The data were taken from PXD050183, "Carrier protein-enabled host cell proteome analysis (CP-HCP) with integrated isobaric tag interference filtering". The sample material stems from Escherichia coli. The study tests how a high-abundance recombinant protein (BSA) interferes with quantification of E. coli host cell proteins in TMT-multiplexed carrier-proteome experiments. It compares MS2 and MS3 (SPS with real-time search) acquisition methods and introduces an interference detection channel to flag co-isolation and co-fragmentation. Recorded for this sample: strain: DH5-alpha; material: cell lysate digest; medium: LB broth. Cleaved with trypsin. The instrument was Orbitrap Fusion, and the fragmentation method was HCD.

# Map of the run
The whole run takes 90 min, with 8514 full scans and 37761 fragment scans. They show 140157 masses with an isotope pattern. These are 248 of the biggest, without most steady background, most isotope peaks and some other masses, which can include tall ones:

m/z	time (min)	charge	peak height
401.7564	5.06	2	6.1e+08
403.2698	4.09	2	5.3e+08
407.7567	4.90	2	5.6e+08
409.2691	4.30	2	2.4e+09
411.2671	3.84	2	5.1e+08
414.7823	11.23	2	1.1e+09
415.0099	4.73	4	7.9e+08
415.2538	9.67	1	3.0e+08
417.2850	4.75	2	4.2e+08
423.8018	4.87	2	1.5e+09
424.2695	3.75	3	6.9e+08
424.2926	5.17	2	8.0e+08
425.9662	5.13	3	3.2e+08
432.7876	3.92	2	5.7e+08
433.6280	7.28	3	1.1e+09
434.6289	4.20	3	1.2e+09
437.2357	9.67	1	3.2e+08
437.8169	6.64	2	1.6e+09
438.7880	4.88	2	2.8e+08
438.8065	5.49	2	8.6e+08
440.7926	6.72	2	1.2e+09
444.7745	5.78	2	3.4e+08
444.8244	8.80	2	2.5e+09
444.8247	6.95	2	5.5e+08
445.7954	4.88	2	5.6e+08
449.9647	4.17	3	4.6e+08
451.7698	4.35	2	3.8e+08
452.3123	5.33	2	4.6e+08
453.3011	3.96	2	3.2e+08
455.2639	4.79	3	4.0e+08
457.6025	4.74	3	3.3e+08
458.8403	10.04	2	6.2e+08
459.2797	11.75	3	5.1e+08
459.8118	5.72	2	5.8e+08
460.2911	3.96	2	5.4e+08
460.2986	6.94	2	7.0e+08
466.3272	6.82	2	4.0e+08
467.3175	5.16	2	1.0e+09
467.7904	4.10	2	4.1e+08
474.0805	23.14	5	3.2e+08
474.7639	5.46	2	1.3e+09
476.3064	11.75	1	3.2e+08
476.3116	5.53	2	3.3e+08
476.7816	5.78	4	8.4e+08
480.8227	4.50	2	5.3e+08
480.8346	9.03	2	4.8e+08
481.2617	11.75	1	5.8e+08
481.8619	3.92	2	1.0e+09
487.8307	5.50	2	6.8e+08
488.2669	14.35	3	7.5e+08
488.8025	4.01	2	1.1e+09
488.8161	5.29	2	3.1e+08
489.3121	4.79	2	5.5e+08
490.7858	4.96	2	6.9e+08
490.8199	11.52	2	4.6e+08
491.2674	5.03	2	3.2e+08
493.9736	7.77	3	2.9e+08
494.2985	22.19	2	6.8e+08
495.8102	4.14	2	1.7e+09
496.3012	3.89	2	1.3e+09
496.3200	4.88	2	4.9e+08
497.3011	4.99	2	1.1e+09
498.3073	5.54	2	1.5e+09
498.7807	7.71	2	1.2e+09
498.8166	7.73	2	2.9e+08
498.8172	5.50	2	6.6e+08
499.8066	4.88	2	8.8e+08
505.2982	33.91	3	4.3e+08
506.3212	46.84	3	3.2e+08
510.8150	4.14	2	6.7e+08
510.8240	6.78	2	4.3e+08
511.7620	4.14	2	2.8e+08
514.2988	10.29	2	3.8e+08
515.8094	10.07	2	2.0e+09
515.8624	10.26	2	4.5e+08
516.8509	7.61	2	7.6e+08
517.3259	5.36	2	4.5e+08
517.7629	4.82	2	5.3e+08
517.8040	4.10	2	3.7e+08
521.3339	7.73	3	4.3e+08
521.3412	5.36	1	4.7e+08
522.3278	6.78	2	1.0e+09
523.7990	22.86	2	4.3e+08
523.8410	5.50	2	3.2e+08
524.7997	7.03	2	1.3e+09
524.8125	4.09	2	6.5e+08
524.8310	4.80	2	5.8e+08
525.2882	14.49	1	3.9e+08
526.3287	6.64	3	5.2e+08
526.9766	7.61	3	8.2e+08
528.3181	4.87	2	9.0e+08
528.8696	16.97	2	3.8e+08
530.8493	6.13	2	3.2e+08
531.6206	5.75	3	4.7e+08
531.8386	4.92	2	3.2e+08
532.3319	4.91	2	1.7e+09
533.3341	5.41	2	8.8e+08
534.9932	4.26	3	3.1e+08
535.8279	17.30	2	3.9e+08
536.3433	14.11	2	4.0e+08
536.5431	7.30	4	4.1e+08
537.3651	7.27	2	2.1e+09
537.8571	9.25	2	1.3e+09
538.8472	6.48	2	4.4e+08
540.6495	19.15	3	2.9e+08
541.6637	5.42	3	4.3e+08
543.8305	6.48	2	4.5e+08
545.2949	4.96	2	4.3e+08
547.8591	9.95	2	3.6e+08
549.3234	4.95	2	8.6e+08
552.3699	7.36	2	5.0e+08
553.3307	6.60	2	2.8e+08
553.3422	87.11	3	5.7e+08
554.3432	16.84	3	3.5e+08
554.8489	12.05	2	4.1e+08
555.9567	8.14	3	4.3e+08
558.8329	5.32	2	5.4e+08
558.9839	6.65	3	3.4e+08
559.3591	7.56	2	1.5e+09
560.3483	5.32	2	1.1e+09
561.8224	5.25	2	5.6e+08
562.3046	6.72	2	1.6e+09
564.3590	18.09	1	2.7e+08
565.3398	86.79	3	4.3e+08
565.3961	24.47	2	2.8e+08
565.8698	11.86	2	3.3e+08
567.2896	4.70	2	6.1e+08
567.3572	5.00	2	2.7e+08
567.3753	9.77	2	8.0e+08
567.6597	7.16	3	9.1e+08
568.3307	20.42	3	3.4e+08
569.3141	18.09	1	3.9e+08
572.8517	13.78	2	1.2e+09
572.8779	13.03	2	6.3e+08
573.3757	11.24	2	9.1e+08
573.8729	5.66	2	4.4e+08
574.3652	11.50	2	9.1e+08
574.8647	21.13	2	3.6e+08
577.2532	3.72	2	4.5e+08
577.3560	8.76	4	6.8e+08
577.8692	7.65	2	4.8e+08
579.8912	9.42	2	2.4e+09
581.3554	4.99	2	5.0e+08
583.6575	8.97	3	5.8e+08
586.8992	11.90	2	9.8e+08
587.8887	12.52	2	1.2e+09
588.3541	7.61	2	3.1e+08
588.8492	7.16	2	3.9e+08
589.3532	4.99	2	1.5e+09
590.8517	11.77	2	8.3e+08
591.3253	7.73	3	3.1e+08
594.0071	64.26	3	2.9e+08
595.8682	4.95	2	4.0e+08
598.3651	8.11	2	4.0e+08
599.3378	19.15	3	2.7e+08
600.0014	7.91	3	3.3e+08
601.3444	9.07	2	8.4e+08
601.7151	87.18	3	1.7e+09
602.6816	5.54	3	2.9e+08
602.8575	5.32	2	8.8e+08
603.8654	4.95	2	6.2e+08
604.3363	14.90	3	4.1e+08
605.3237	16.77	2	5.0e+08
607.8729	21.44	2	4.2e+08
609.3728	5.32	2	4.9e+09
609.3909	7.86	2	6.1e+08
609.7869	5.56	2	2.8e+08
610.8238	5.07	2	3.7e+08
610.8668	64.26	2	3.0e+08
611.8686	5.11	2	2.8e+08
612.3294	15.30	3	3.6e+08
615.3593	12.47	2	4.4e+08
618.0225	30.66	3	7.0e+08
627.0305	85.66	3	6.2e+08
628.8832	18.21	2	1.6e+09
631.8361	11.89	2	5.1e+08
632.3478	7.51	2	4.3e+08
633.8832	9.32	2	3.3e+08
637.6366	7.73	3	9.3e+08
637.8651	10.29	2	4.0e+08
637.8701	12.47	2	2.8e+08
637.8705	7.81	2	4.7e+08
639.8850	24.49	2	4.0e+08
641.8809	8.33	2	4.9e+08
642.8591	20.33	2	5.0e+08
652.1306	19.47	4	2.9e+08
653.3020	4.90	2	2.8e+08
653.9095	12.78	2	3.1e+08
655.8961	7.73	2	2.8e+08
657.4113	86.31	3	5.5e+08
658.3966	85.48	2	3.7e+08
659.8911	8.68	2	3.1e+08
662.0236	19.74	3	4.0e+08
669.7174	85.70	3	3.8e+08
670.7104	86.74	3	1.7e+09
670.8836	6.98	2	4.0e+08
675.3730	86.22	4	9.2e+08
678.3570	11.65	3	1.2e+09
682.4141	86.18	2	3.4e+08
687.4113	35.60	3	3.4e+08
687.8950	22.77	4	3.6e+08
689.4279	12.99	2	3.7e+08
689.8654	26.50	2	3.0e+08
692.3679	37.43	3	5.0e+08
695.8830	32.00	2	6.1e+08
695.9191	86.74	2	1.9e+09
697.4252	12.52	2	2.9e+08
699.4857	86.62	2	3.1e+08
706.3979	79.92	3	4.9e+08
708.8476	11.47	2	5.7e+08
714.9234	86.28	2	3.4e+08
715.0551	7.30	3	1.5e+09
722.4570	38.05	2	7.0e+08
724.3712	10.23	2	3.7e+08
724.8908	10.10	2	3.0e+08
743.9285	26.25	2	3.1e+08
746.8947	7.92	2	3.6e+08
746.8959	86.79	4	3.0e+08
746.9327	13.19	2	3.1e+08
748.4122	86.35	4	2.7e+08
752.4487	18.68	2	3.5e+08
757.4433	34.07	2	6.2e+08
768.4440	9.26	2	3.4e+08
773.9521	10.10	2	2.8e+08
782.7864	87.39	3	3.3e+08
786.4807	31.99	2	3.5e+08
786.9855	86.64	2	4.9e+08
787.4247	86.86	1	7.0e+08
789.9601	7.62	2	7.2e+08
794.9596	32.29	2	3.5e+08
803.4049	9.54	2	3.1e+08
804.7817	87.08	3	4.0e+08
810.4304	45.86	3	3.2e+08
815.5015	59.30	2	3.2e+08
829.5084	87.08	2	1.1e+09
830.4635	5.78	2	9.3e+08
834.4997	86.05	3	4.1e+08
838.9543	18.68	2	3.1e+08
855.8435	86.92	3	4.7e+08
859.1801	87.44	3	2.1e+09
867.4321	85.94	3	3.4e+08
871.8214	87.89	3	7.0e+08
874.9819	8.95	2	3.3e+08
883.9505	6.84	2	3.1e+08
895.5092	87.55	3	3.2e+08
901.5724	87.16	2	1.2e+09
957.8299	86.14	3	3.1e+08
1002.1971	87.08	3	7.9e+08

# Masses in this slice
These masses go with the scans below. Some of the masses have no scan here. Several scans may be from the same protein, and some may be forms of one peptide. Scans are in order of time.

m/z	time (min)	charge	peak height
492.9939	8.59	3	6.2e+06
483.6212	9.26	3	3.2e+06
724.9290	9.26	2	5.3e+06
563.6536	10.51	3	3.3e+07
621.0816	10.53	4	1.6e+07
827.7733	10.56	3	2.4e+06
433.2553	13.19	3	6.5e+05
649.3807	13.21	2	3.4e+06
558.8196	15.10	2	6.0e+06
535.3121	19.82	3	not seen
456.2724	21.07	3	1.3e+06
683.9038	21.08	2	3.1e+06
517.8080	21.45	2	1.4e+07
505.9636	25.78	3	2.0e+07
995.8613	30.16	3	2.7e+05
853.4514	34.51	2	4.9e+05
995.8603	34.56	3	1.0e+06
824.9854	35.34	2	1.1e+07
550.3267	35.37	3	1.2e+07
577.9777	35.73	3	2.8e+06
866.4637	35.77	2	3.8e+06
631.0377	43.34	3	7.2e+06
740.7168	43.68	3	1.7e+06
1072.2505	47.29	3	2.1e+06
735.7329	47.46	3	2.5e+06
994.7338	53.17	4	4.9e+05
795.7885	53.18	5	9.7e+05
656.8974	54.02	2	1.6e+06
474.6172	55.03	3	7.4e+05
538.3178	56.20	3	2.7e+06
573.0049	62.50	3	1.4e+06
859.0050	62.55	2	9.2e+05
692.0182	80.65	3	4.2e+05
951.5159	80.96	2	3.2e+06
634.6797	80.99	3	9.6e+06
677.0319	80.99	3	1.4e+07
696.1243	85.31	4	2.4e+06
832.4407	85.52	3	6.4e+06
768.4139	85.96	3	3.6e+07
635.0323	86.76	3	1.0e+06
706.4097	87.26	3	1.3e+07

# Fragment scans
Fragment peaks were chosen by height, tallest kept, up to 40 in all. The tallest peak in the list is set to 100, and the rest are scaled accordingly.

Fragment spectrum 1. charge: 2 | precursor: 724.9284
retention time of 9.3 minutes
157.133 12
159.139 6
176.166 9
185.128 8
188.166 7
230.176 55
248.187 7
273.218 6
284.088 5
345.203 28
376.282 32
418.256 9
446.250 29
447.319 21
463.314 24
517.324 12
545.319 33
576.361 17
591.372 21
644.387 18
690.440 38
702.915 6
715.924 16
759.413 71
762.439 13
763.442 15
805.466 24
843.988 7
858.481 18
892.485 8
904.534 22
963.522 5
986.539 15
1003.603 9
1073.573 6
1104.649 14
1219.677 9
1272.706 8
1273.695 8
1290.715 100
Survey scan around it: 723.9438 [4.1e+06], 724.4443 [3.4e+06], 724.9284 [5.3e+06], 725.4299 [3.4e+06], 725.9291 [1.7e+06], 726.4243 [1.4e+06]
Peak assignments:
376.282,y1 +K(tmt)
463.314,y2 +S
591.372,y3 +Q
690.440,y4 +V
805.466,y5 +D
904.534,y6 +V
1003.603,y7 +V
1104.649,y8 +T
345.203,b1 +(tmt)-D
446.250,b2 +T
545.319,b3 +V
644.387,b4 +V
759.413,b5 +D
858.481,b6 +V
986.539,b7 +Q
1073.573,b8 +S
418.256,a2
517.324,a3
715.924,precursor-H2O++
Top candidate: (tmt)-DTVVDVQSK(tmt) [99%]
From: Glucans biosynthesis protein G (mdoG, P67556)

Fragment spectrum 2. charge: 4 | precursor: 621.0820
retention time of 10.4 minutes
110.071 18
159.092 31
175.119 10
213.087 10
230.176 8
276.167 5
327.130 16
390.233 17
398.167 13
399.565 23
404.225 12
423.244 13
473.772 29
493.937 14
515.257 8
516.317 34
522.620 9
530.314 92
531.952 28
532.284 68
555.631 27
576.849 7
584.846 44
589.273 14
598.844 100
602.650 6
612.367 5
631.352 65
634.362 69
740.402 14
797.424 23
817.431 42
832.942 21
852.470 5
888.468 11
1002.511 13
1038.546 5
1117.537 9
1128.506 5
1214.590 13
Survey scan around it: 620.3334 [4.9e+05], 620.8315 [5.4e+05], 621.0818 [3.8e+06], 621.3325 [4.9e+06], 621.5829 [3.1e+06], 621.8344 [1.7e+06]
Peak assignments:
175.119,y1 +R
276.167,y2 +T
404.225,y3 +Q
532.284,y4 +Q
631.352,y5 +V
817.431,y6 +W
888.468,y7 +A
1002.511,y8 +N
1117.537,y9 +D
1214.590,y10 +P
589.273,b3 +(tmt)-DED
473.772,b4++ +K(tmt)
530.314,b5++ +L
598.844,b6++ +H
399.565,b6+++
634.362,b7++ +A
423.244,b7+++
740.402,b9++ +PD
493.937,b9+++
797.424,b10++ +N
531.952,b10+++
832.942,b11++ +A
555.631,b11+++
515.257,y4-NH3
213.087,int. PD
327.130,int. PDN
398.167,int. APDN
110.071,immonium H
159.092,immonium W
Top candidate: (tmt)-DEDK(tmt)LHAPDNAWVQQTR [99%]
From: Glucans biosynthesis protein G (mdoG, P67556)

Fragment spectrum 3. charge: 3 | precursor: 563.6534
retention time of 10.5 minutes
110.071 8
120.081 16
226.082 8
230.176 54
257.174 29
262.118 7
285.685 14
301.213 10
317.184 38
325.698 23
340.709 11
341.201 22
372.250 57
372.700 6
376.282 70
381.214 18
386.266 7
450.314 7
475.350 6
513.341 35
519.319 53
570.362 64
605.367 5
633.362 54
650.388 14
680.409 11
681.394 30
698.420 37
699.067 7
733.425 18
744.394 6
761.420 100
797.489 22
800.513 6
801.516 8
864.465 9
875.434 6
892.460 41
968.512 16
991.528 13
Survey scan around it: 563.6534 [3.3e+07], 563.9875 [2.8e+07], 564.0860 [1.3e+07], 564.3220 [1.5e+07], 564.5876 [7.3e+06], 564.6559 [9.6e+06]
Peak assignments:
376.282,y1 +K(tmt)
513.341,y2 +H
257.174,y2++
570.362,y3 +G
285.685,y3++
698.420,y4 +Q
797.489,y5 +V
301.213,b1 +(tmt)-A
372.250,b2 +A
519.319,b3 +F
633.362,b4 +N
761.420,b5 +Q
892.460,b6 +M
991.528,b7 +V
680.409,y4-H2O
681.394,y4-NH3
341.201,y4-NH3++
744.394,b5-NH3
875.434,b6-NH3
605.367,a4
733.425,a5
864.465,a6
110.071,immonium H
120.081,immonium F
Top candidate: (tmt)-AAFNQMVQGHK(tmt) [99%]
From: Inhibitor of vertebrate lysozyme (ivy, P0AD60)

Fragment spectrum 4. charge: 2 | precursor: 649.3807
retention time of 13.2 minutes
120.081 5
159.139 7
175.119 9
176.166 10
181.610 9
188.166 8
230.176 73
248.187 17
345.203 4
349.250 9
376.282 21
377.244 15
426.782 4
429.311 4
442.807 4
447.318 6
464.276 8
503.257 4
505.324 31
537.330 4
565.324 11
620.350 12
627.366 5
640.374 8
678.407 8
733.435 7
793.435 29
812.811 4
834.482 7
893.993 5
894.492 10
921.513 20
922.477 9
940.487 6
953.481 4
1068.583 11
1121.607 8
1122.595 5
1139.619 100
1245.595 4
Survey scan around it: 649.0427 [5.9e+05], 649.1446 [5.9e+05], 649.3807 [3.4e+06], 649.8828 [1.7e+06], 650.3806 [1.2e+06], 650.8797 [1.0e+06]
Peak assignments:
376.282,y1 +K(tmt)
505.324,y2 +E
620.350,y3 +D
733.435,y4 +I
834.482,y5 +T
921.513,y6 +S
377.244,b1 +(tmt)-F
464.276,b2 +S
565.324,b3 +T
678.407,b4 +I
793.435,b5 +D
922.477,b6 +E
349.250,a1
537.330,a3
640.374,precursor-H2O++
120.081,immonium F
Top candidate: (tmt)-FSTIDEK(tmt) [99%]
From: Inhibitor of vertebrate lysozyme (ivy, P0AD60)

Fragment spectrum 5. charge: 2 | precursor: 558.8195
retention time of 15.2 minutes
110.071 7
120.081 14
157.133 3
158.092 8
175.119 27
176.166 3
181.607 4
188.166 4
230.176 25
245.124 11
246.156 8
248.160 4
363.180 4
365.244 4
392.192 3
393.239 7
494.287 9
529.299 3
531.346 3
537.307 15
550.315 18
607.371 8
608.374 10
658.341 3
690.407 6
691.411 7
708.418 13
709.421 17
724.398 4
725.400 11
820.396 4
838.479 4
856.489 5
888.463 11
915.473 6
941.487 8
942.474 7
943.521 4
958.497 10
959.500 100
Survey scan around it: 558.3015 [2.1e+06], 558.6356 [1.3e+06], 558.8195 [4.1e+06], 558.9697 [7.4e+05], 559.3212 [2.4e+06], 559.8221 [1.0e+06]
Peak assignments:
175.119,y1 +R
724.398,y6
393.239,b1 +(tmt)-Y
494.287,b2 +T
607.371,b3 +I
708.418,b4 +T
158.092,y1-NH3
245.124,y2-NH3
392.192,y3-NH3
690.407,b4-H2O
365.244,a1
550.315,precursor-NH3++
120.081,immonium F
Top candidate: (tmt)-YTITFSR [98%]
From: Glucans biosynthesis protein G (mdoG, P67556)

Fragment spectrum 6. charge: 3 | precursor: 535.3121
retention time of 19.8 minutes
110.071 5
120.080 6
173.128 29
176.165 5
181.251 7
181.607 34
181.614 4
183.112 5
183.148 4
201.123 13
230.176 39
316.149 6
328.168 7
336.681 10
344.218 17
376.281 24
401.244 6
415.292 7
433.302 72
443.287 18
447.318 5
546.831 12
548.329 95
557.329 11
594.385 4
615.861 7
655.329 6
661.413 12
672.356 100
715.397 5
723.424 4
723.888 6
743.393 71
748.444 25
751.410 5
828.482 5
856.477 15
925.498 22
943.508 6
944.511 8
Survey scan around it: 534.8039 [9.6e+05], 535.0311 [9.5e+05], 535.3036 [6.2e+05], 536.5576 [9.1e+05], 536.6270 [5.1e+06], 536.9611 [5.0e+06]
Peak assignments:
376.281,y1 +K(tmt)
433.302,y2 +G
548.329,y3 +D
661.413,y4 +I
748.444,y5 +S
344.218,b1 +(tmt)-N
443.287,b2 +V
557.329,b3 +N
672.356,b4 +D
743.393,b5 +A
856.477,b6 +L
943.508,b7 +S
655.329,b4-NH3
925.498,b7-H2O
415.292,a2
715.397,a5
828.482,a6
Top candidate: (tmt)-NVNDALSIDGK(tmt) [99%]
From: Inhibitor of vertebrate lysozyme (ivy, P0AD60)

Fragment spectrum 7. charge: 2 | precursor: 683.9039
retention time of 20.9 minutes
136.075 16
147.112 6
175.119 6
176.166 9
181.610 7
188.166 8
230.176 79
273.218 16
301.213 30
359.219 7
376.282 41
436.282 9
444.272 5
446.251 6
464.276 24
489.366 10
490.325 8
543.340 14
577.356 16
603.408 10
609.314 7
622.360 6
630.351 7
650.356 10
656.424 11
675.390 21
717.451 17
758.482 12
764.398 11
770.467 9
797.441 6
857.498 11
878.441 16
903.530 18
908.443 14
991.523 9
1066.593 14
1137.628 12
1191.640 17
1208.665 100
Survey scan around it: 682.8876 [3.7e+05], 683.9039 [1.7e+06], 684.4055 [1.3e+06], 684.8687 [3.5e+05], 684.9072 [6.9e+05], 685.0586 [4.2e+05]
Peak assignments:
376.282,y1 +K(tmt)
489.366,y2 +L
603.408,y3 +N
717.451,y4 +N
903.530,y5 +W
1066.593,y6 +Y
301.213,b1 +(tmt)-A
464.276,b2 +Y
650.356,b3 +W
764.398,b4 +N
878.441,b5 +N
991.523,b6 +L
273.218,a1
436.282,a2
622.360,a3
675.390,precursor-NH3++
136.075,immonium Y
Top candidate: (tmt)-AYWNNLK(tmt) [99%]
From: Glucans biosynthesis protein G (mdoG, P67556)

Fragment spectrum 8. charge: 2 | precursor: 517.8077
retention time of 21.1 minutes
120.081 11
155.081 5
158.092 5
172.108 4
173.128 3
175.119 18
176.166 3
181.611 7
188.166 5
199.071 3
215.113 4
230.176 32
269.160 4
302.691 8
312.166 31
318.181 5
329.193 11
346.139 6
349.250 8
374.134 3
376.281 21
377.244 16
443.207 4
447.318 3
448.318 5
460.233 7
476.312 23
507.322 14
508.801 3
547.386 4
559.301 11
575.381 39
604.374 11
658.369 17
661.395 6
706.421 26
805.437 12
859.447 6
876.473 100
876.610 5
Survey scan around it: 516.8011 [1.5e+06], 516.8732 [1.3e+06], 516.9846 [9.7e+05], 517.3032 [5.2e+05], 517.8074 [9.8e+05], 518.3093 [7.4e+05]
Peak assignments:
175.119,y1 +R
329.193,y3 +PG
460.233,y4 +M
559.301,y5 +V
658.369,y6 +V
706.421,b4
158.092,y1-NH3
215.113,y2-NH3
312.166,y3-NH3
443.207,y4-NH3
508.801,precursor-H2O++
155.081,int. PG
120.081,immonium F
Top candidate: (tmt)-FVVMPGR [99%]
From: Glucans biosynthesis protein G (mdoG, P67556)

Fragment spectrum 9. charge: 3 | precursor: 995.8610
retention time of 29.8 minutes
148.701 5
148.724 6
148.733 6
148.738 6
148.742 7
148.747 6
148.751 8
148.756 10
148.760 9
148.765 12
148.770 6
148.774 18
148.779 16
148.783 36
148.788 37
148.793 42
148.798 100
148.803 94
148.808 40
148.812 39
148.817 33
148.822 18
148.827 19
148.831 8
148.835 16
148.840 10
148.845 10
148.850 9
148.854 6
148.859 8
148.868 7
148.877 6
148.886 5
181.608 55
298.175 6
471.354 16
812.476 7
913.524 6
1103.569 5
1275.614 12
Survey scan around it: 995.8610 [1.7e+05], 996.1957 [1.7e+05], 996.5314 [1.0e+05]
Peak assignments:
1103.569,y10
1275.614,y12 +GD
471.354,b2 +(tmt)-KL
812.476,b5 +PED
913.524,b6 +T
Top candidate: (tmt)-KLPEDTPVTAQTSIGDNGEIVESTVR [55%]
From: Glucans biosynthesis protein G (mdoG, P67556), if the peptide is right

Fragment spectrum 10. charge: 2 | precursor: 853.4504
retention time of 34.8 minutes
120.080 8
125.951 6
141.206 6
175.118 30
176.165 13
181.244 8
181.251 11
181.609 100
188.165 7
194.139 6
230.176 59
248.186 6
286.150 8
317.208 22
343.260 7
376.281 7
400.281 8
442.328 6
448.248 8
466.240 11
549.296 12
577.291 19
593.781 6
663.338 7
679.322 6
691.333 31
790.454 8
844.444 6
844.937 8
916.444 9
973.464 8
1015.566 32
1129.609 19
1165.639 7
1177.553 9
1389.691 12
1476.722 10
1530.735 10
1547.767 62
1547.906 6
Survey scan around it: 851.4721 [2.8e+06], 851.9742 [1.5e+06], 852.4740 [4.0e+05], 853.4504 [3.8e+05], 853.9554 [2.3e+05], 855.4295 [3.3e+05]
Peak assignments:
175.118,y1 +R
790.454,y7
1015.566,y9 +PQ
1129.609,y10 +N
1389.691,y12 +ME
317.208,b1 +(tmt)-S
448.248,b2 +M
577.291,b3 +E
691.333,b4 +N
916.444,b6 +PQ
973.464,b7 +G
1177.553,b9 +FG
286.150,y2-NH3
549.296,a3
663.338,a4
844.444,precursor-H2O++
844.937,precursor-NH3++
120.080,immonium F
Top candidate: (tmt)-SMENPQGFGLLQR [99%]
From: Glucans biosynthesis protein G (mdoG, P67556)

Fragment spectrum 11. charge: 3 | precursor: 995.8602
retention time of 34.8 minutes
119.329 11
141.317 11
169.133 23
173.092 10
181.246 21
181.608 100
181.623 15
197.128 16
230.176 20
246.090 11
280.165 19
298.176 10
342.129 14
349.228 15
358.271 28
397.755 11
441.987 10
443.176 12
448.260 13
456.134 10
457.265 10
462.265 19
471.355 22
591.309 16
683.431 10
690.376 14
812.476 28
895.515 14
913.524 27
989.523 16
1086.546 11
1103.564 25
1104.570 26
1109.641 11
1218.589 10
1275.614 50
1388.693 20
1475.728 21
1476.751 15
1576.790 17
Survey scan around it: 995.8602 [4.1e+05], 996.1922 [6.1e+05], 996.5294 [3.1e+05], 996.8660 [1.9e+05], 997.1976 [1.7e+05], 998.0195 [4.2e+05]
Peak assignments:
462.265,y4
591.309,y5 +E
690.376,y6 +V
989.523,y9 +GEI
1103.564,y10 +N
1218.589,y11 +D
1275.614,y12 +G
1388.693,y13 +I
1475.728,y14 +S
1576.790,y15 +T
471.355,b2 +K(tmt)L
349.228,b4++ +PE
812.476,b5 +D
913.524,b6 +T
457.265,b6++
1109.641,b8 +PV
1086.546,y10-NH3
895.515,b6-H2O
448.260,b6-H2O++
169.133,int. PV-CO
173.092,int. TA
197.128,int. PV
280.165,int. TPV-H2O
298.176,int. TPV
342.129,int. PED
443.176,int. PEDT
1104.570,y10 isotope
Top candidate: K(tmt)LPEDTPVTAQTSIGDNGEIVESTVR [85%]; (tmt)-KLPEDTPVTAQTSIGDNGEIVESTVR [15%]
From: Glucans biosynthesis protein G (mdoG, P67556)

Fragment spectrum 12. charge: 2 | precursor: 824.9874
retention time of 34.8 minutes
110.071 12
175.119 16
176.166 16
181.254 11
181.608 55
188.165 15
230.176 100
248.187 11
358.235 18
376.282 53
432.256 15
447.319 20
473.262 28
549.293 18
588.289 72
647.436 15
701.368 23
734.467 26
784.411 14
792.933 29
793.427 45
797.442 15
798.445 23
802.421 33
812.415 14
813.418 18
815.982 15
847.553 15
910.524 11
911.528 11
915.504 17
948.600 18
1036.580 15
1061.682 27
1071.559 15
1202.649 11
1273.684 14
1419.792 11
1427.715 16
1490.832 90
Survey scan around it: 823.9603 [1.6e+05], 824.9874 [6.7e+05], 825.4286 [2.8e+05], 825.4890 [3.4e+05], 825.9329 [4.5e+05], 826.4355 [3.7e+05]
Peak assignments:
376.282,y1 +K(tmt)
447.319,y2 +A
647.436,y4 +SL
734.467,y5 +S
847.553,y6 +I
948.600,y7 +T
1061.682,y8 +L
358.235,b1 +(tmt)-Q
473.262,b2 +D
588.289,b3 +D
701.368,b4 +L
802.421,b5 +T
915.504,b6 +I
1202.649,b9 +SSL
1273.684,b10 +A
784.411,b5-H2O
1071.559,b8-H2O
815.982,precursor-H2O++
Top candidate: (tmt)-QDDLTISSLAK(tmt) [99%]
From: Inhibitor of vertebrate lysozyme (ivy, P0AD60)

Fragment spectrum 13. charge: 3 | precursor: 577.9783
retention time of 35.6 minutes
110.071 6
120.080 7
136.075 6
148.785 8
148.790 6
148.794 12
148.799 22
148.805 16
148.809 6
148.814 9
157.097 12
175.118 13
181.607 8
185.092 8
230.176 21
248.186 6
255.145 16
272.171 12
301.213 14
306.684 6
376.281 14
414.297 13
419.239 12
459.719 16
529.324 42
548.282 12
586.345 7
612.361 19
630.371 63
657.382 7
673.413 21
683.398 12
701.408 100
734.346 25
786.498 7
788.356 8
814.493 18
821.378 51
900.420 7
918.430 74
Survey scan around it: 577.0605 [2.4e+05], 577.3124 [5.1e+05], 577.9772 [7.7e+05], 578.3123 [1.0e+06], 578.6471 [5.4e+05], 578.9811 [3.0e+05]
Peak assignments:
175.118,y1 +R
272.171,y2 +P
419.239,y3 +F
548.282,y4 +E
734.346,y6 +GE
821.378,y7 +S
918.430,y8 +P
459.719,y8++
529.324,b3 +(tmt)-AID
630.371,b4 +T
701.408,b5 +A
814.493,b6 +L
255.145,y2-NH3
900.420,y8-H2O
612.361,b4-H2O
683.398,b5-H2O
157.097,int. PS-CO
185.092,int. PS
120.080,immonium F
Top candidate: (tmt)-AIDTALPSGEEFPR [99%]
From: Glucans biosynthesis protein G (mdoG, P67556)

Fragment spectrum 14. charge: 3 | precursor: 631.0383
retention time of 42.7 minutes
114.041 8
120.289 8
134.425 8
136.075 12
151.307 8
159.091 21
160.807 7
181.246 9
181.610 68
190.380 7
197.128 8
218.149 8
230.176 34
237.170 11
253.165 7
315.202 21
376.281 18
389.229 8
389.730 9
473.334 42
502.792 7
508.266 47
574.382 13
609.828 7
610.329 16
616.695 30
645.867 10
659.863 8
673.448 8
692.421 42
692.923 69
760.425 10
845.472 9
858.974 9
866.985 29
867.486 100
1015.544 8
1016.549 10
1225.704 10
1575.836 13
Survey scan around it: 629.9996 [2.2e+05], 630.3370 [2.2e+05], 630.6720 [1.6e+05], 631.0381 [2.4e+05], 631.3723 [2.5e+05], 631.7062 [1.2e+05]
Peak assignments:
376.281,y1 +K(tmt)
473.334,y2 +P
237.170,y2++
574.382,y3 +T
673.448,y4 +V
692.421,y10++
508.266,b2 +(tmt)-YD
389.229,b4++ +LR
609.828,b8++
760.425,b4-NH3
1015.544,b7-NH3
136.075,immonium Y
159.091,immonium W
692.923,y10++ isotope
1016.549,b7-NH3 isotope
Top candidate: (tmt)-YDLRPSAWVTPK(tmt) [99%]
From: Glucans biosynthesis protein G (mdoG, P67556)

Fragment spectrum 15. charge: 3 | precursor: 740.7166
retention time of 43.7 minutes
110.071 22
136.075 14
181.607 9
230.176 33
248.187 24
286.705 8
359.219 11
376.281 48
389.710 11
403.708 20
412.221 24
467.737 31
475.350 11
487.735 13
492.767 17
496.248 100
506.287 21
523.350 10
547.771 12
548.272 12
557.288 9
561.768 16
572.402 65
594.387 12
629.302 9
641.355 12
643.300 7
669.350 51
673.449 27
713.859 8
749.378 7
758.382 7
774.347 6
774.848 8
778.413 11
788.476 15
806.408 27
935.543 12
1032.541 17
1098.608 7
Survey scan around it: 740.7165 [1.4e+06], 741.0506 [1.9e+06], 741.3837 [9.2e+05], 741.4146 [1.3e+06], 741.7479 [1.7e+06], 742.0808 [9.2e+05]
Peak assignments:
376.281,y1 +K(tmt)
475.350,y2 +V
572.402,y3 +P
286.705,y3++
673.449,y4 +T
788.476,y5 +D
935.543,y6 +F
1098.608,y7 +Y
359.219,b1 +(tmt)-E
506.287,b2 +F
669.350,b3 +Y
806.408,b4 +H
403.708,b4++
467.737,b5++ +Q
496.248,b6++ +G
561.768,b7++ +M
643.300,b8++ +Y
774.347,b10++ +FD
487.735,b6-NH3++
641.355,a3
778.413,a4
110.071,immonium H
136.075,immonium Y
774.848,b10++ isotope
Top candidate: (tmt)-EFYHQGMYFDTPVK(tmt) [99%]
From: Glucans biosynthesis protein G (mdoG, P67556)

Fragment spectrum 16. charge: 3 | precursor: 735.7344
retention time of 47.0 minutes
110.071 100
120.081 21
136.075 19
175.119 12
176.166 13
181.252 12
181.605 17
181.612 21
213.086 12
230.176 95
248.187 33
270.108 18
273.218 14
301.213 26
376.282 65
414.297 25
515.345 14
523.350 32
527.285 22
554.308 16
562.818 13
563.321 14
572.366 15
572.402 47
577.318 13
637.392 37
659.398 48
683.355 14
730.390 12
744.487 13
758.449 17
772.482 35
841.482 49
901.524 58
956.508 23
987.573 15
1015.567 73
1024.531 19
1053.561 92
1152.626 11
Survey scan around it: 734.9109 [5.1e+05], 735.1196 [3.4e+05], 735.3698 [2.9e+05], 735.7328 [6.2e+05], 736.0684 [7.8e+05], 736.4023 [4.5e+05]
Peak assignments:
376.282,y1 +K(tmt)
523.350,y2 +F
637.392,y3 +N
841.482,y5 +GF
956.508,y6 +D
1053.561,y7 +P
527.285,y7++
301.213,b1 +(tmt)-A
414.297,b2 +L
515.345,b3 +T
572.366,b4 +G
659.398,b5 +S
772.482,b6 +L
901.524,b7 +E
1015.567,b8 +N
1152.626,b9 +H
273.218,a1
744.487,a6
987.573,a8
213.086,int. PD
270.108,int. PDG
110.071,immonium H
120.081,immonium F
Top candidate: (tmt)-ALTGSLENHPDGFNFK(tmt) [99%]
From: Inhibitor of vertebrate lysozyme (ivy, P0AD60)

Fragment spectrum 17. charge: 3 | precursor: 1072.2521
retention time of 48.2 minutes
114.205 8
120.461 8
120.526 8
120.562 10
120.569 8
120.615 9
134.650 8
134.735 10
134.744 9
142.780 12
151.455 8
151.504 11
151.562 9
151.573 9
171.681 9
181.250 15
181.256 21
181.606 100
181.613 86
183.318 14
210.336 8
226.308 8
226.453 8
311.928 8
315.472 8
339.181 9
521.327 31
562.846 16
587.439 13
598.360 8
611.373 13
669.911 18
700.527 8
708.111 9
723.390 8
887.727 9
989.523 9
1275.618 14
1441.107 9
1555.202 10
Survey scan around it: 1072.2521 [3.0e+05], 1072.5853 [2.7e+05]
Relative to scan 11, the neutral mass is about 229.18 Da heavier. Shared peaks include that scan's y9 and y12. Shifted by that mass: that scan's b2 to 700.527.
Peak assignments:
989.523,y9
1275.618,y12 +GDN
587.439,b1 +(tmt)-K(tmt)
700.527,b2 +L
521.327,b5++ +PED
669.911,b8++ +TPV
562.846,b6-H2O++
611.373,b7-H2O++
Top candidate: (tmt)-K(tmt)LPEDTPVTAQTSIGDNGEIVESTVR [60%]
From: Glucans biosynthesis protein G (mdoG, P67556), if the peptide is right

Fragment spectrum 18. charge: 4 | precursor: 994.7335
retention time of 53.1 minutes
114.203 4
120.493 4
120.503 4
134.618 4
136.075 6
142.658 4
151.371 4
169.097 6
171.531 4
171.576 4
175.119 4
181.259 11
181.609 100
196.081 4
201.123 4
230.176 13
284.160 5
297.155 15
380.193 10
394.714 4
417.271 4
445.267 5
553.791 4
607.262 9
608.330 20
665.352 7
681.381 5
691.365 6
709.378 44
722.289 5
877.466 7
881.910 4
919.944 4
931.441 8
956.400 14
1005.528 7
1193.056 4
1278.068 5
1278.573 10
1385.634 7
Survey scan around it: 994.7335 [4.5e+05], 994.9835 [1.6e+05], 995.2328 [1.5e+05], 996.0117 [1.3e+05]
Peak assignments:
175.119,y1 +R
607.262,y5
722.289,y6 +D
956.400,y8 +PH
881.910,y13++
931.441,y14++ +V
1278.068,y20++
445.267,b3 +(tmt)-GGT
608.330,b4 +Y
709.378,b5 +T
877.466,b7 +PA
1005.528,b8 +Q
691.365,b5-H2O
417.271,a3
681.381,a5
297.155,int. PAQ
136.075,immonium Y
1278.573,y20++ isotope
Top candidate: (tmt)-GGTYTPAQTVTLGDETYQVMSAC(cam)K(tmt)PHDC(cam)GSQR with an M+2 precursor [70%]; (tmt)-GGTYTPAQTVTLGDETYQ(deam)VMSAC(cam)K(tmt)PHDC(cam)GSQR with an M+1 precursor [20%]
From: Inhibitor of vertebrate lysozyme (ivy, P0AD60)

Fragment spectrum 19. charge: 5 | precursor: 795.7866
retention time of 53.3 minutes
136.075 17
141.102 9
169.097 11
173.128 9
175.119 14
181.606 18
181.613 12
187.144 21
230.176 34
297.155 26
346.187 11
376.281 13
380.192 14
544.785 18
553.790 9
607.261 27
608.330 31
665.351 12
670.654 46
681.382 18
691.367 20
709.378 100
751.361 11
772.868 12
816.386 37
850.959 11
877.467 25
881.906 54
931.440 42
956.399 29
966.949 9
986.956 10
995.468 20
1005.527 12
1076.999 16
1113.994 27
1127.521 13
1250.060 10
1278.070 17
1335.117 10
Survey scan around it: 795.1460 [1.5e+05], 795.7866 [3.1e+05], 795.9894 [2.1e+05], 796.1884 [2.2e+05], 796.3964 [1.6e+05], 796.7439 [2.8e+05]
Peak assignments:
175.119,y1 +R
607.261,y5
956.399,y8 +PHD
772.868,y11++ +AC(cam)K(tmt)
816.386,y12++ +S
881.906,y13++ +M
931.440,y14++ +V
995.468,y15++ +Q
1076.999,y16++ +Y
1127.521,y17++ +T
1278.070,y20++ +GDE
608.330,b4
709.378,b5 +T
877.467,b7 +PA
1005.527,b8 +Q
986.956,y15-NH3++
691.367,b5-H2O
681.382,a5
141.102,int. PA-CO
169.097,int. PA
297.155,int. PAQ
136.075,immonium Y
Top candidate: (tmt)-GGTYTPAQTVTLGDETYQVMSAC(cam)K(tmt)PHDC(cam)GSQR with an M+1 precursor [90%]
From: Inhibitor of vertebrate lysozyme (ivy, P0AD60)

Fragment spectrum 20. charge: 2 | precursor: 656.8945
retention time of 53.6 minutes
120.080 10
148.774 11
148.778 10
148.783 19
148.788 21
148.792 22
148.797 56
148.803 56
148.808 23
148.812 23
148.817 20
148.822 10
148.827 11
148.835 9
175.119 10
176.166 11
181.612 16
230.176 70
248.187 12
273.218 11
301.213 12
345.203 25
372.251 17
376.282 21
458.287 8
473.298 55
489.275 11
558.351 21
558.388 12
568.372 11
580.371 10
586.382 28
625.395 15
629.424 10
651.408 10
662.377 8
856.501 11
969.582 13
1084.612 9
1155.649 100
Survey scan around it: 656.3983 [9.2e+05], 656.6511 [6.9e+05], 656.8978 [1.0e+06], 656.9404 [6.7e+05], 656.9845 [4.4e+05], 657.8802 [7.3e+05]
Peak assignments:
376.282,y1 +K(tmt)
580.371,y3 +GF
651.408,y4 +A
345.203,b1 +(tmt)-D
458.287,b2 +L
662.377,b4 +GF
120.080,immonium F
Top candidate: (tmt)-DLGFAGFK(tmt) [90%]
From: Glucans biosynthesis protein G (mdoG, P67556)

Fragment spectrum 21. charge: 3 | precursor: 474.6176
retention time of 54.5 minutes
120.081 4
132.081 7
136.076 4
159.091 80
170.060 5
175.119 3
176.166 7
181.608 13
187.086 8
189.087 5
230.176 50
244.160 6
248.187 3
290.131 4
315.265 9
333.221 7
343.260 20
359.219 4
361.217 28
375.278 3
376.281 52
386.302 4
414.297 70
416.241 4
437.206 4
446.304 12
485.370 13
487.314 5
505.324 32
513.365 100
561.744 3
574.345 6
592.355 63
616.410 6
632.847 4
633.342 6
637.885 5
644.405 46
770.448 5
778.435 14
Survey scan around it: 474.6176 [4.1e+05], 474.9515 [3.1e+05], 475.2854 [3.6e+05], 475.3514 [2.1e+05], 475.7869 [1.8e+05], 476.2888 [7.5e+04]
Peak assignments:
376.281,y1 +K(tmt)
505.324,y2 +E
592.355,y3 +S
778.435,y4 +W
343.260,b1 +(tmt)-I
414.297,b2 +A
513.365,b3 +V
644.405,b4 +M
487.314,y2-H2O
244.160,y2-H2O++
574.345,y3-H2O
315.265,a1
386.302,a2
485.370,a3
616.410,a4
159.091,immonium W
Top candidate: (tmt)-IAVMWSEK(tmt) [99%]
From: Inhibitor of vertebrate lysozyme (ivy, P0AD60)

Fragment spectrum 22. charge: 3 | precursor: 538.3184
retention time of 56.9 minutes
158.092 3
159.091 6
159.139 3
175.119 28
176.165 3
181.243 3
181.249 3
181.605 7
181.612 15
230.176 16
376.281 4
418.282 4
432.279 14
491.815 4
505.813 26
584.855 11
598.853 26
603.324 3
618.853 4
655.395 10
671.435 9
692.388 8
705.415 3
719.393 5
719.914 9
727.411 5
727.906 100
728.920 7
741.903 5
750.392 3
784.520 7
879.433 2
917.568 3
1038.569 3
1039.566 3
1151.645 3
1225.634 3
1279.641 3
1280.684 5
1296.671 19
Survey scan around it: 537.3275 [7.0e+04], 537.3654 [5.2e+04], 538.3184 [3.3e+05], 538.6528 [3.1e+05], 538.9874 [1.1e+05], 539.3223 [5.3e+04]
Peak assignments:
175.119,y1 +R
603.324,y4 +WIE
750.392,y5 +F
879.433,y6 +E
618.853,y7++ +K(tmt)
432.279,b3++ +(tmt)-FK(tmt)E
505.813,b4++ +F
598.853,b5++ +W
655.395,b6++ +I
719.914,b7++ +E
158.092,y1-NH3
159.091,immonium W
Top candidate: (tmt)-FK(tmt)EFWIER [99%]
From: Glucans biosynthesis protein G (mdoG, P67556)

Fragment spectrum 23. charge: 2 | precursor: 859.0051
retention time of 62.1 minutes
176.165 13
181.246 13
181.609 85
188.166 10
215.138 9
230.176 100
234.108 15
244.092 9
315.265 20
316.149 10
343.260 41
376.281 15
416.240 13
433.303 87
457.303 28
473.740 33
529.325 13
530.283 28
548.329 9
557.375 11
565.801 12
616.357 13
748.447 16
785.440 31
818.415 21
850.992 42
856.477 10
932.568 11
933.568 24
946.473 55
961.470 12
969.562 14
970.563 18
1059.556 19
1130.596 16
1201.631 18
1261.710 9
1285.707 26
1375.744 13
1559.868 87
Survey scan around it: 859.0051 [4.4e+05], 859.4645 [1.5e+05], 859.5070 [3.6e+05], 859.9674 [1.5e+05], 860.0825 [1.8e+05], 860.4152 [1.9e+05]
Against scan 6, this peptide measures about 113.08 Da heavier. The peaks in common include that scan's y1, y2, y3 and y5. Moved by the same mass: scan 6's b1 to 457.303 (b2 here), b4 to 785.440 (b5 here), b5 to 856.477 (b6 here), b6 to 969.562 (b7 here).
Peak assignments:
376.281,y1 +K(tmt)
433.303,y2 +G
548.329,y3 +D
748.447,y5 +SI
932.568,y7 +AL
343.260,b1 +(tmt)-L
457.303,b2 +N
785.440,b5 +VND
856.477,b6 +A
969.562,b7 +L
315.265,a1
Top candidate: (tmt)-LNVNDALSIDGK(tmt) [99%]
From: Inhibitor of vertebrate lysozyme (ivy, P0AD60)

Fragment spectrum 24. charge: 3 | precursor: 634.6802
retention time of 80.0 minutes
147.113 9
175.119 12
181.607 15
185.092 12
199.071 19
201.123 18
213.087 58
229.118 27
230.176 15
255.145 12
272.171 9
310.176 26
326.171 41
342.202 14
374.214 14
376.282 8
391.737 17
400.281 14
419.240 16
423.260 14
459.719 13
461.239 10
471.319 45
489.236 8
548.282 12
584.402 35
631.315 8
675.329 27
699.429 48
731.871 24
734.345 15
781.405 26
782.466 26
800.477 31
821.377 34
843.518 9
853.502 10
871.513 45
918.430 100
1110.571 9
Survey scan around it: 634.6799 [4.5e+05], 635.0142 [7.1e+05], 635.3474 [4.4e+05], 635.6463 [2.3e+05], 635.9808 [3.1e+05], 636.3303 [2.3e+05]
Compared with scan 13, this peptide measures about 170.11 Da heavier. The peaks in common include scan 13's y1, y2, y3, y4, y6, y7, y8 and y8++. Moved by the same mass: that scan's b3 to 699.429 (b5 here), b4 to 800.477 (b6 here), b5 to 871.513 (b7 here).
Peak assignments:
175.119,y1 +R
272.171,y2 +P
419.240,y3 +F
548.282,y4 +E
734.345,y6 +GE
821.377,y7 +S
918.430,y8 +P
459.719,y8++
584.402,b4
699.429,b5 +D
800.477,b6 +T
871.513,b7 +A
255.145,y2-NH3
782.466,b6-H2O
853.502,b7-H2O
843.518,a7
185.092,int. PS
201.123,int. ID-CO
229.118,int. ID
Top candidate: (tmt)-GLAIDTALPSGEEFPR [99%]
From: Glucans biosynthesis protein G (mdoG, P67556)

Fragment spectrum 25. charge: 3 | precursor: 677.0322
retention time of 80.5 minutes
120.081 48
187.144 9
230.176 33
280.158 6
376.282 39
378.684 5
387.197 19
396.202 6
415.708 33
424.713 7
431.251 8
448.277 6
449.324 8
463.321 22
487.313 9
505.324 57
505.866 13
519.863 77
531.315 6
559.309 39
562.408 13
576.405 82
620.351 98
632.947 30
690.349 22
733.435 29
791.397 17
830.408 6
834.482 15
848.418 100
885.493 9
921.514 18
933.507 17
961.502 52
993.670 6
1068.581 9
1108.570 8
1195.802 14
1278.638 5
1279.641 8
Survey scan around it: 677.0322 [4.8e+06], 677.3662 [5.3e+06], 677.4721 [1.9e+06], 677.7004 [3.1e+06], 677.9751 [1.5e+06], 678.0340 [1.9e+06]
Compared with scan 4, the neutral mass is about 731.33 Da heavier. Recurring here: scan 4's y1, y2, y3, y4, y5 and y6. Shifted by that mass: that scan's b1 to 1108.570 (b8 here).
Peak assignments:
376.282,y1 +K(tmt)
505.324,y2 +E
620.351,y3 +D
733.435,y4 +I
834.482,y5 +T
921.514,y6 +S
1068.581,y7 +F
431.251,b2 +(tmt)-SN
559.309,b3 +Q
690.349,b4 +M
791.397,b5 +T
848.418,b6 +G
961.502,b7 +L
1108.570,b8 +F
487.313,y2-H2O
830.408,b6-H2O
1278.638,b10-H2O
1279.641,b10-NH3
531.315,a3
933.507,a7
120.081,immonium F
Top candidate: (tmt)-SNQMTGLFSTIDEK(tmt) [99%]
From: Inhibitor of vertebrate lysozyme (ivy, P0AD60)

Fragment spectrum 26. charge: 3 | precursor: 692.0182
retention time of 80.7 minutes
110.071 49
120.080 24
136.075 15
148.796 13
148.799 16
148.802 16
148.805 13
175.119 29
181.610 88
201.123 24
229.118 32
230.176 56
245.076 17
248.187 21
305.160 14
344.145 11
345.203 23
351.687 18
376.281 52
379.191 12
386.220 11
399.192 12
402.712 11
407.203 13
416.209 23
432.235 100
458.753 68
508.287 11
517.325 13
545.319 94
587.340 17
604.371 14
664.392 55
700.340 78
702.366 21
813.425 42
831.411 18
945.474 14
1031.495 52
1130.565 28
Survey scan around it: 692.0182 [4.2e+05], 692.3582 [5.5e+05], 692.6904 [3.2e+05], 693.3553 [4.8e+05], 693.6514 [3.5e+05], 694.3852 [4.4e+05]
Peak assignments:
175.119,y1 +R
700.340,y6
813.425,y7 +L
1031.495,y9 +SM
1130.565,y10 +V
587.340,b3 +DK(tmt)N
702.366,b4 +D
351.687,b4++
831.411,b5 +E
416.209,b5++
305.160,y2-NH3
407.203,b5-H2O++
120.080,immonium F
136.075,immonium Y
Top candidate: DK(tmt)NDEIVSMLGASYFR [90%]
From: Glucans biosynthesis protein G (mdoG, P67556)

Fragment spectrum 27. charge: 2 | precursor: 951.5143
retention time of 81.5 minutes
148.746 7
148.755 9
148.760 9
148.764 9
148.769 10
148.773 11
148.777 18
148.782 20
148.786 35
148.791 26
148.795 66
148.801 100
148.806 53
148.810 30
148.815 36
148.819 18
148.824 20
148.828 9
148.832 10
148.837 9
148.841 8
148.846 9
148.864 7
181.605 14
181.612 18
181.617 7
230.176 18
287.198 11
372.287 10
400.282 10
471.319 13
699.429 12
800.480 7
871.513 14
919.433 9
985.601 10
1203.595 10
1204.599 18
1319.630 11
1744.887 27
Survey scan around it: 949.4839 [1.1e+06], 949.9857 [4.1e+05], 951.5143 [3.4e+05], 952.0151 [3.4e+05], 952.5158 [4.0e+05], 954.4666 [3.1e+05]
Same neutral mass as scan 24, at another charge, but 2 min later. Shared peaks include scan 24's b5, b6 and b7.
Peak assignments:
1203.595,y11
287.198,b1 +(tmt)-G
400.282,b2 +L
471.319,b3 +A
699.429,b5 +ID
800.480,b6 +T
871.513,b7 +A
372.287,a2
Top candidate: (tmt)-GLAIDTALPSGEEFPR [90%]
From: Glucans biosynthesis protein G (mdoG, P67556)

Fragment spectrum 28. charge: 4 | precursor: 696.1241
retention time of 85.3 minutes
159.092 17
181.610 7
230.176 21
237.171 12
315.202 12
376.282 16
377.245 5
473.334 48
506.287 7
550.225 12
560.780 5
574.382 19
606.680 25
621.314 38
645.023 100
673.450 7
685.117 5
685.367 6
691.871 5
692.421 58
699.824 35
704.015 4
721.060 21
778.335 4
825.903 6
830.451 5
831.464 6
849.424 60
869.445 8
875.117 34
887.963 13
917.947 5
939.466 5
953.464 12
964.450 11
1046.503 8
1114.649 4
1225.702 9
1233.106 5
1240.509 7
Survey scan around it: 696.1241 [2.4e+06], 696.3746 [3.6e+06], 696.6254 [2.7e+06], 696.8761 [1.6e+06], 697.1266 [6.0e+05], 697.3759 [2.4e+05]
Relative to scan 14, the neutral mass is about 890.37 Da heavier. The peaks in common include scan 14's y1, y2, y2++, y3, y4 and y10++.
Peak assignments:
376.282,y1 +K(tmt)
473.334,y2 +P
237.171,y2++
574.382,y3 +T
673.450,y4 +V
1114.649,y8
692.421,y10++ +LR
831.464,y12++ +YD
606.680,y13+++ +R
645.023,y14+++ +D
721.060,y16+++ +LD
377.245,b1 +(tmt)-F
506.287,b2 +E
621.314,b3 +D
849.424,b5 +LD
964.450,b6 +D
560.780,b7++ +R
699.824,b9++ +YD
825.903,b11-NH3++
917.947,b13-NH3++
953.464,b14-NH3++
1046.503,b15-NH3++
691.871,precursor-NH3++++
550.225,int. DDRY
159.092,immonium W
Top candidate: (tmt)-FEDLDDRYDLRPSAWVTPK(tmt) [99%]
From: Glucans biosynthesis protein G (mdoG, P67556)

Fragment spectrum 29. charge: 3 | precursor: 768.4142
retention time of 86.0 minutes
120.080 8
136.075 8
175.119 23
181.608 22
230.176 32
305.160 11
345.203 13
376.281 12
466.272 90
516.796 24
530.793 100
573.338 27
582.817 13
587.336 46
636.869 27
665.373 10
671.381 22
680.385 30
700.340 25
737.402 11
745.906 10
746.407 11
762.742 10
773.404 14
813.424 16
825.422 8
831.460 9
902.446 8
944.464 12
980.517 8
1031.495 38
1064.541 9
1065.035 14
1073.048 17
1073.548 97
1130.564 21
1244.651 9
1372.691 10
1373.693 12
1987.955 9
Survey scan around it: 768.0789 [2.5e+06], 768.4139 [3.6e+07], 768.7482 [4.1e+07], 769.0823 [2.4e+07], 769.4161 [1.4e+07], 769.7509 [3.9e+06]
Compared with scan 26, this peptide measures about 229.19 Da heavier. Shared peaks include scan 26's y1, y6, y7, y9 and y10. Moved by the same mass, divided by the ion's charge: that scan's b4++ to 466.272, b5++ to 530.793.
Peak assignments:
175.119,y1 +R
700.340,y6
813.424,y7 +L
944.464,y8 +M
1031.495,y9 +S
1130.564,y10 +V
1372.691,y12 +EI
345.203,b1 +(tmt)-D
466.272,b4++ +K(tmt)ND
530.793,b5++ +E
587.336,b6++ +I
636.869,b7++ +V
680.385,b8++ +S
745.906,b9++ +M
1065.035,b15++
305.160,y2-NH3
671.381,b8-H2O++
762.742,precursor-NH3+++
120.080,immonium F
136.075,immonium Y
746.407,b9++ isotope
1373.693,y12 isotope
Top candidate: (tmt)-DK(tmt)NDEIVSMLGASYFR [99%]
From: Glucans biosynthesis protein G (mdoG, P67556)

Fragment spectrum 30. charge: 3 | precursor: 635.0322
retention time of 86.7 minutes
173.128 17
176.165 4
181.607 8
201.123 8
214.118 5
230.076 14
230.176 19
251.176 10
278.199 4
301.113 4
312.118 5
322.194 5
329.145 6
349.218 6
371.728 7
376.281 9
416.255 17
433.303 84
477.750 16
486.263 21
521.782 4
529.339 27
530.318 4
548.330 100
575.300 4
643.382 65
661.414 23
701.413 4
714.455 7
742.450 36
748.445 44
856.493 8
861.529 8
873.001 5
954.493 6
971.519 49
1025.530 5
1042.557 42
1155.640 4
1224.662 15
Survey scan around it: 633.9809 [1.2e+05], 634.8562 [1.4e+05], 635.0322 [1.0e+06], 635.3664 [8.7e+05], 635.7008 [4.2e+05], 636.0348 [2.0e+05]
Compared with scan 23, the neutral mass is about 186.08 Da heavier. Recurring here: scan 23's y1, y2, y3 and y5. Shifted by that mass: that scan's b1 to 529.339 (b2 here), b2 to 643.382 (b3 here), b5 to 971.519 (b6 here), b6 to 1042.557 (b7 here), b7 to 1155.640 (b8 here).
Peak assignments:
376.281,y1 +K(tmt)
433.303,y2 +G
548.330,y3 +D
661.414,y4 +I
748.445,y5 +S
861.529,y6 +L
416.255,b1 +(tmt)-W
529.339,b2 +L
643.382,b3 +N
742.450,b4 +V
856.493,b5 +N
971.519,b6 +D
1042.557,b7 +A
1155.640,b8 +L
530.318,y3-H2O
954.493,b6-NH3
1025.530,b7-NH3
1224.662,b9-H2O
714.455,a4
173.128,int. LS-CO
201.123,int. LS
Top candidate: (tmt)-WLNVNDALSIDGK(tmt) [99%]
From: Inhibitor of vertebrate lysozyme (ivy, P0AD60)

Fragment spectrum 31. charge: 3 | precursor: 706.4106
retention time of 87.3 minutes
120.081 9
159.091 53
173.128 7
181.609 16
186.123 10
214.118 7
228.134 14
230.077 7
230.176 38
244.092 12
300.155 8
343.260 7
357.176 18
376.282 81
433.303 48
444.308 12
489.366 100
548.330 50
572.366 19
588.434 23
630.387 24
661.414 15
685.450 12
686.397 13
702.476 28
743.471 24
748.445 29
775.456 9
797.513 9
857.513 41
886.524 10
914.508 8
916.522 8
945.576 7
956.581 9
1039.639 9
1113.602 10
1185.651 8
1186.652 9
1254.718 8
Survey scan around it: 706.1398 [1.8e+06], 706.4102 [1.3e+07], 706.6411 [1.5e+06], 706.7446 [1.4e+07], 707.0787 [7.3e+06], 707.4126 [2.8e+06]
Relative to scan 30, this peptide measures about 214.14 Da heavier. Recurring here: that scan's y1, y2, y3, y4 and y5. Moved by the same mass: that scan's b1 to 630.387 (b3 here), b2 to 743.471 (b4 here), b3 to 857.513 (b5 here), b4 to 956.581 (b6 here), b6 to 1185.651 (b8 here).
Peak assignments:
376.282,y1 +K(tmt)
433.303,y2 +G
548.330,y3 +D
661.414,y4 +I
748.445,y5 +S
343.260,b1 +(tmt)-L
444.308,b2 +T
630.387,b3 +W
743.471,b4 +L
857.513,b5 +N
956.581,b6 +V
1185.651,b8 +ND
186.123,int. NV-CO
214.118,int. NV
228.134,int. LN
230.077,int. ND
159.091,immonium W
1186.652,b8 isotope
Top candidate: (tmt)-LTWLNVNDALSIDGK(tmt) [99%]
From: Inhibitor of vertebrate lysozyme (ivy, P0AD60)

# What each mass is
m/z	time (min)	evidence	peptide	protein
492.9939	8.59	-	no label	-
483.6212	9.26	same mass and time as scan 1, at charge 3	(tmt)-DTVVDVQSK(tmt)	mdoG
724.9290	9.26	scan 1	(tmt)-DTVVDVQSK(tmt)	mdoG
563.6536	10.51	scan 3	(tmt)-AAFNQMVQGHK(tmt)	ivy
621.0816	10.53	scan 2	(tmt)-DEDK(tmt)LHAPDNAWVQQTR	mdoG
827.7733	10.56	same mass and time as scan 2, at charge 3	(tmt)-DEDK(tmt)LHAPDNAWVQQTR	mdoG
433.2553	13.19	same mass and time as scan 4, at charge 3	(tmt)-FSTIDEK(tmt)	ivy
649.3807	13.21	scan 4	(tmt)-FSTIDEK(tmt)	ivy
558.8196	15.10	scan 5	(tmt)-YTITFSR	mdoG
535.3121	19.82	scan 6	(tmt)-NVNDALSIDGK(tmt)	ivy
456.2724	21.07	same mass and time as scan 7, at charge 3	(tmt)-AYWNNLK(tmt)	mdoG
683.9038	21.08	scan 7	(tmt)-AYWNNLK(tmt)	mdoG
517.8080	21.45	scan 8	(tmt)-FVVMPGR	mdoG
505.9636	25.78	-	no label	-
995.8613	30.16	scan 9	(tmt)-KLPEDTPVTAQTSIGDNGEIVESTVR (uncertain)	mdoG, if the peptide is right
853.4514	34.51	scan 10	(tmt)-SMENPQGFGLLQR	mdoG
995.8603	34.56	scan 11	K(tmt)LPEDTPVTAQTSIGDNGEIVESTVR (site uncertain)	mdoG
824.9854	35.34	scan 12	(tmt)-QDDLTISSLAK(tmt)	ivy
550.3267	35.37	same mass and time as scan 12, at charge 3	(tmt)-QDDLTISSLAK(tmt)	ivy
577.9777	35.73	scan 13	(tmt)-AIDTALPSGEEFPR	mdoG
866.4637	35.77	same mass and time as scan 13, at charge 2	(tmt)-AIDTALPSGEEFPR	mdoG
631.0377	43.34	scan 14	(tmt)-YDLRPSAWVTPK(tmt)	mdoG
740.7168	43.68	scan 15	(tmt)-EFYHQGMYFDTPVK(tmt)	mdoG
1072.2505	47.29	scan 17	(tmt)-K(tmt)LPEDTPVTAQTSIGDNGEIVESTVR (uncertain)	mdoG, if the peptide is right
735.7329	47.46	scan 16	(tmt)-ALTGSLENHPDGFNFK(tmt)	ivy
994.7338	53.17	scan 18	(tmt)-GGTYTPAQTVTLGDETYQVMSAC(cam)K(tmt)PHDC(cam)GSQR with an M+2 precursor (uncertain)	ivy
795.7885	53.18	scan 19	(tmt)-GGTYTPAQTVTLGDETYQVMSAC(cam)K(tmt)PHDC(cam)GSQR with an M+1 precursor	ivy
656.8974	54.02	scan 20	(tmt)-DLGFAGFK(tmt)	mdoG
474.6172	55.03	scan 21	(tmt)-IAVMWSEK(tmt)	ivy
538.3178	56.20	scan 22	(tmt)-FK(tmt)EFWIER	mdoG
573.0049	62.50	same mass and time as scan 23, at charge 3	(tmt)-LNVNDALSIDGK(tmt)	ivy
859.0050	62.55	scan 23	(tmt)-LNVNDALSIDGK(tmt)	ivy
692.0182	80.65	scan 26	DK(tmt)NDEIVSMLGASYFR	mdoG
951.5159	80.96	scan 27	(tmt)-GLAIDTALPSGEEFPR	mdoG
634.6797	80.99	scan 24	(tmt)-GLAIDTALPSGEEFPR	mdoG
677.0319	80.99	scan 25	(tmt)-SNQMTGLFSTIDEK(tmt)	ivy
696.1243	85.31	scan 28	(tmt)-FEDLDDRYDLRPSAWVTPK(tmt)	mdoG
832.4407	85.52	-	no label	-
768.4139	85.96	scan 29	(tmt)-DK(tmt)NDEIVSMLGASYFR	mdoG
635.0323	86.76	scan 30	(tmt)-WLNVNDALSIDGK(tmt)	ivy
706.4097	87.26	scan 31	(tmt)-LTWLNVNDALSIDGK(tmt)	ivy

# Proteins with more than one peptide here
- Scans 1, 2, 5, 7, 8, 10, 11, 13, 14, 15, 20, 22, 24, 26, 27, 28 and 29: 15 peptides of Glucans biosynthesis protein G (mdoG, P67556). These scans cover residues 69-75, 81-94, 127-134, 143-158, 172-195, 220-235, 303-315, 322-340, 383-406 and 438-463 of its 511 residues. Scans 9 and 17 may belong here too.
- Scans 3, 4, 6, 12, 16, 18, 19, 21, 23, 25, 30 and 31: 11 peptides of Inhibitor of vertebrate lysozyme (ivy, P0AD60). These scans cover residues 29-39, 45-55, 63-116, 122-136 and 142-157 of its 157 residues.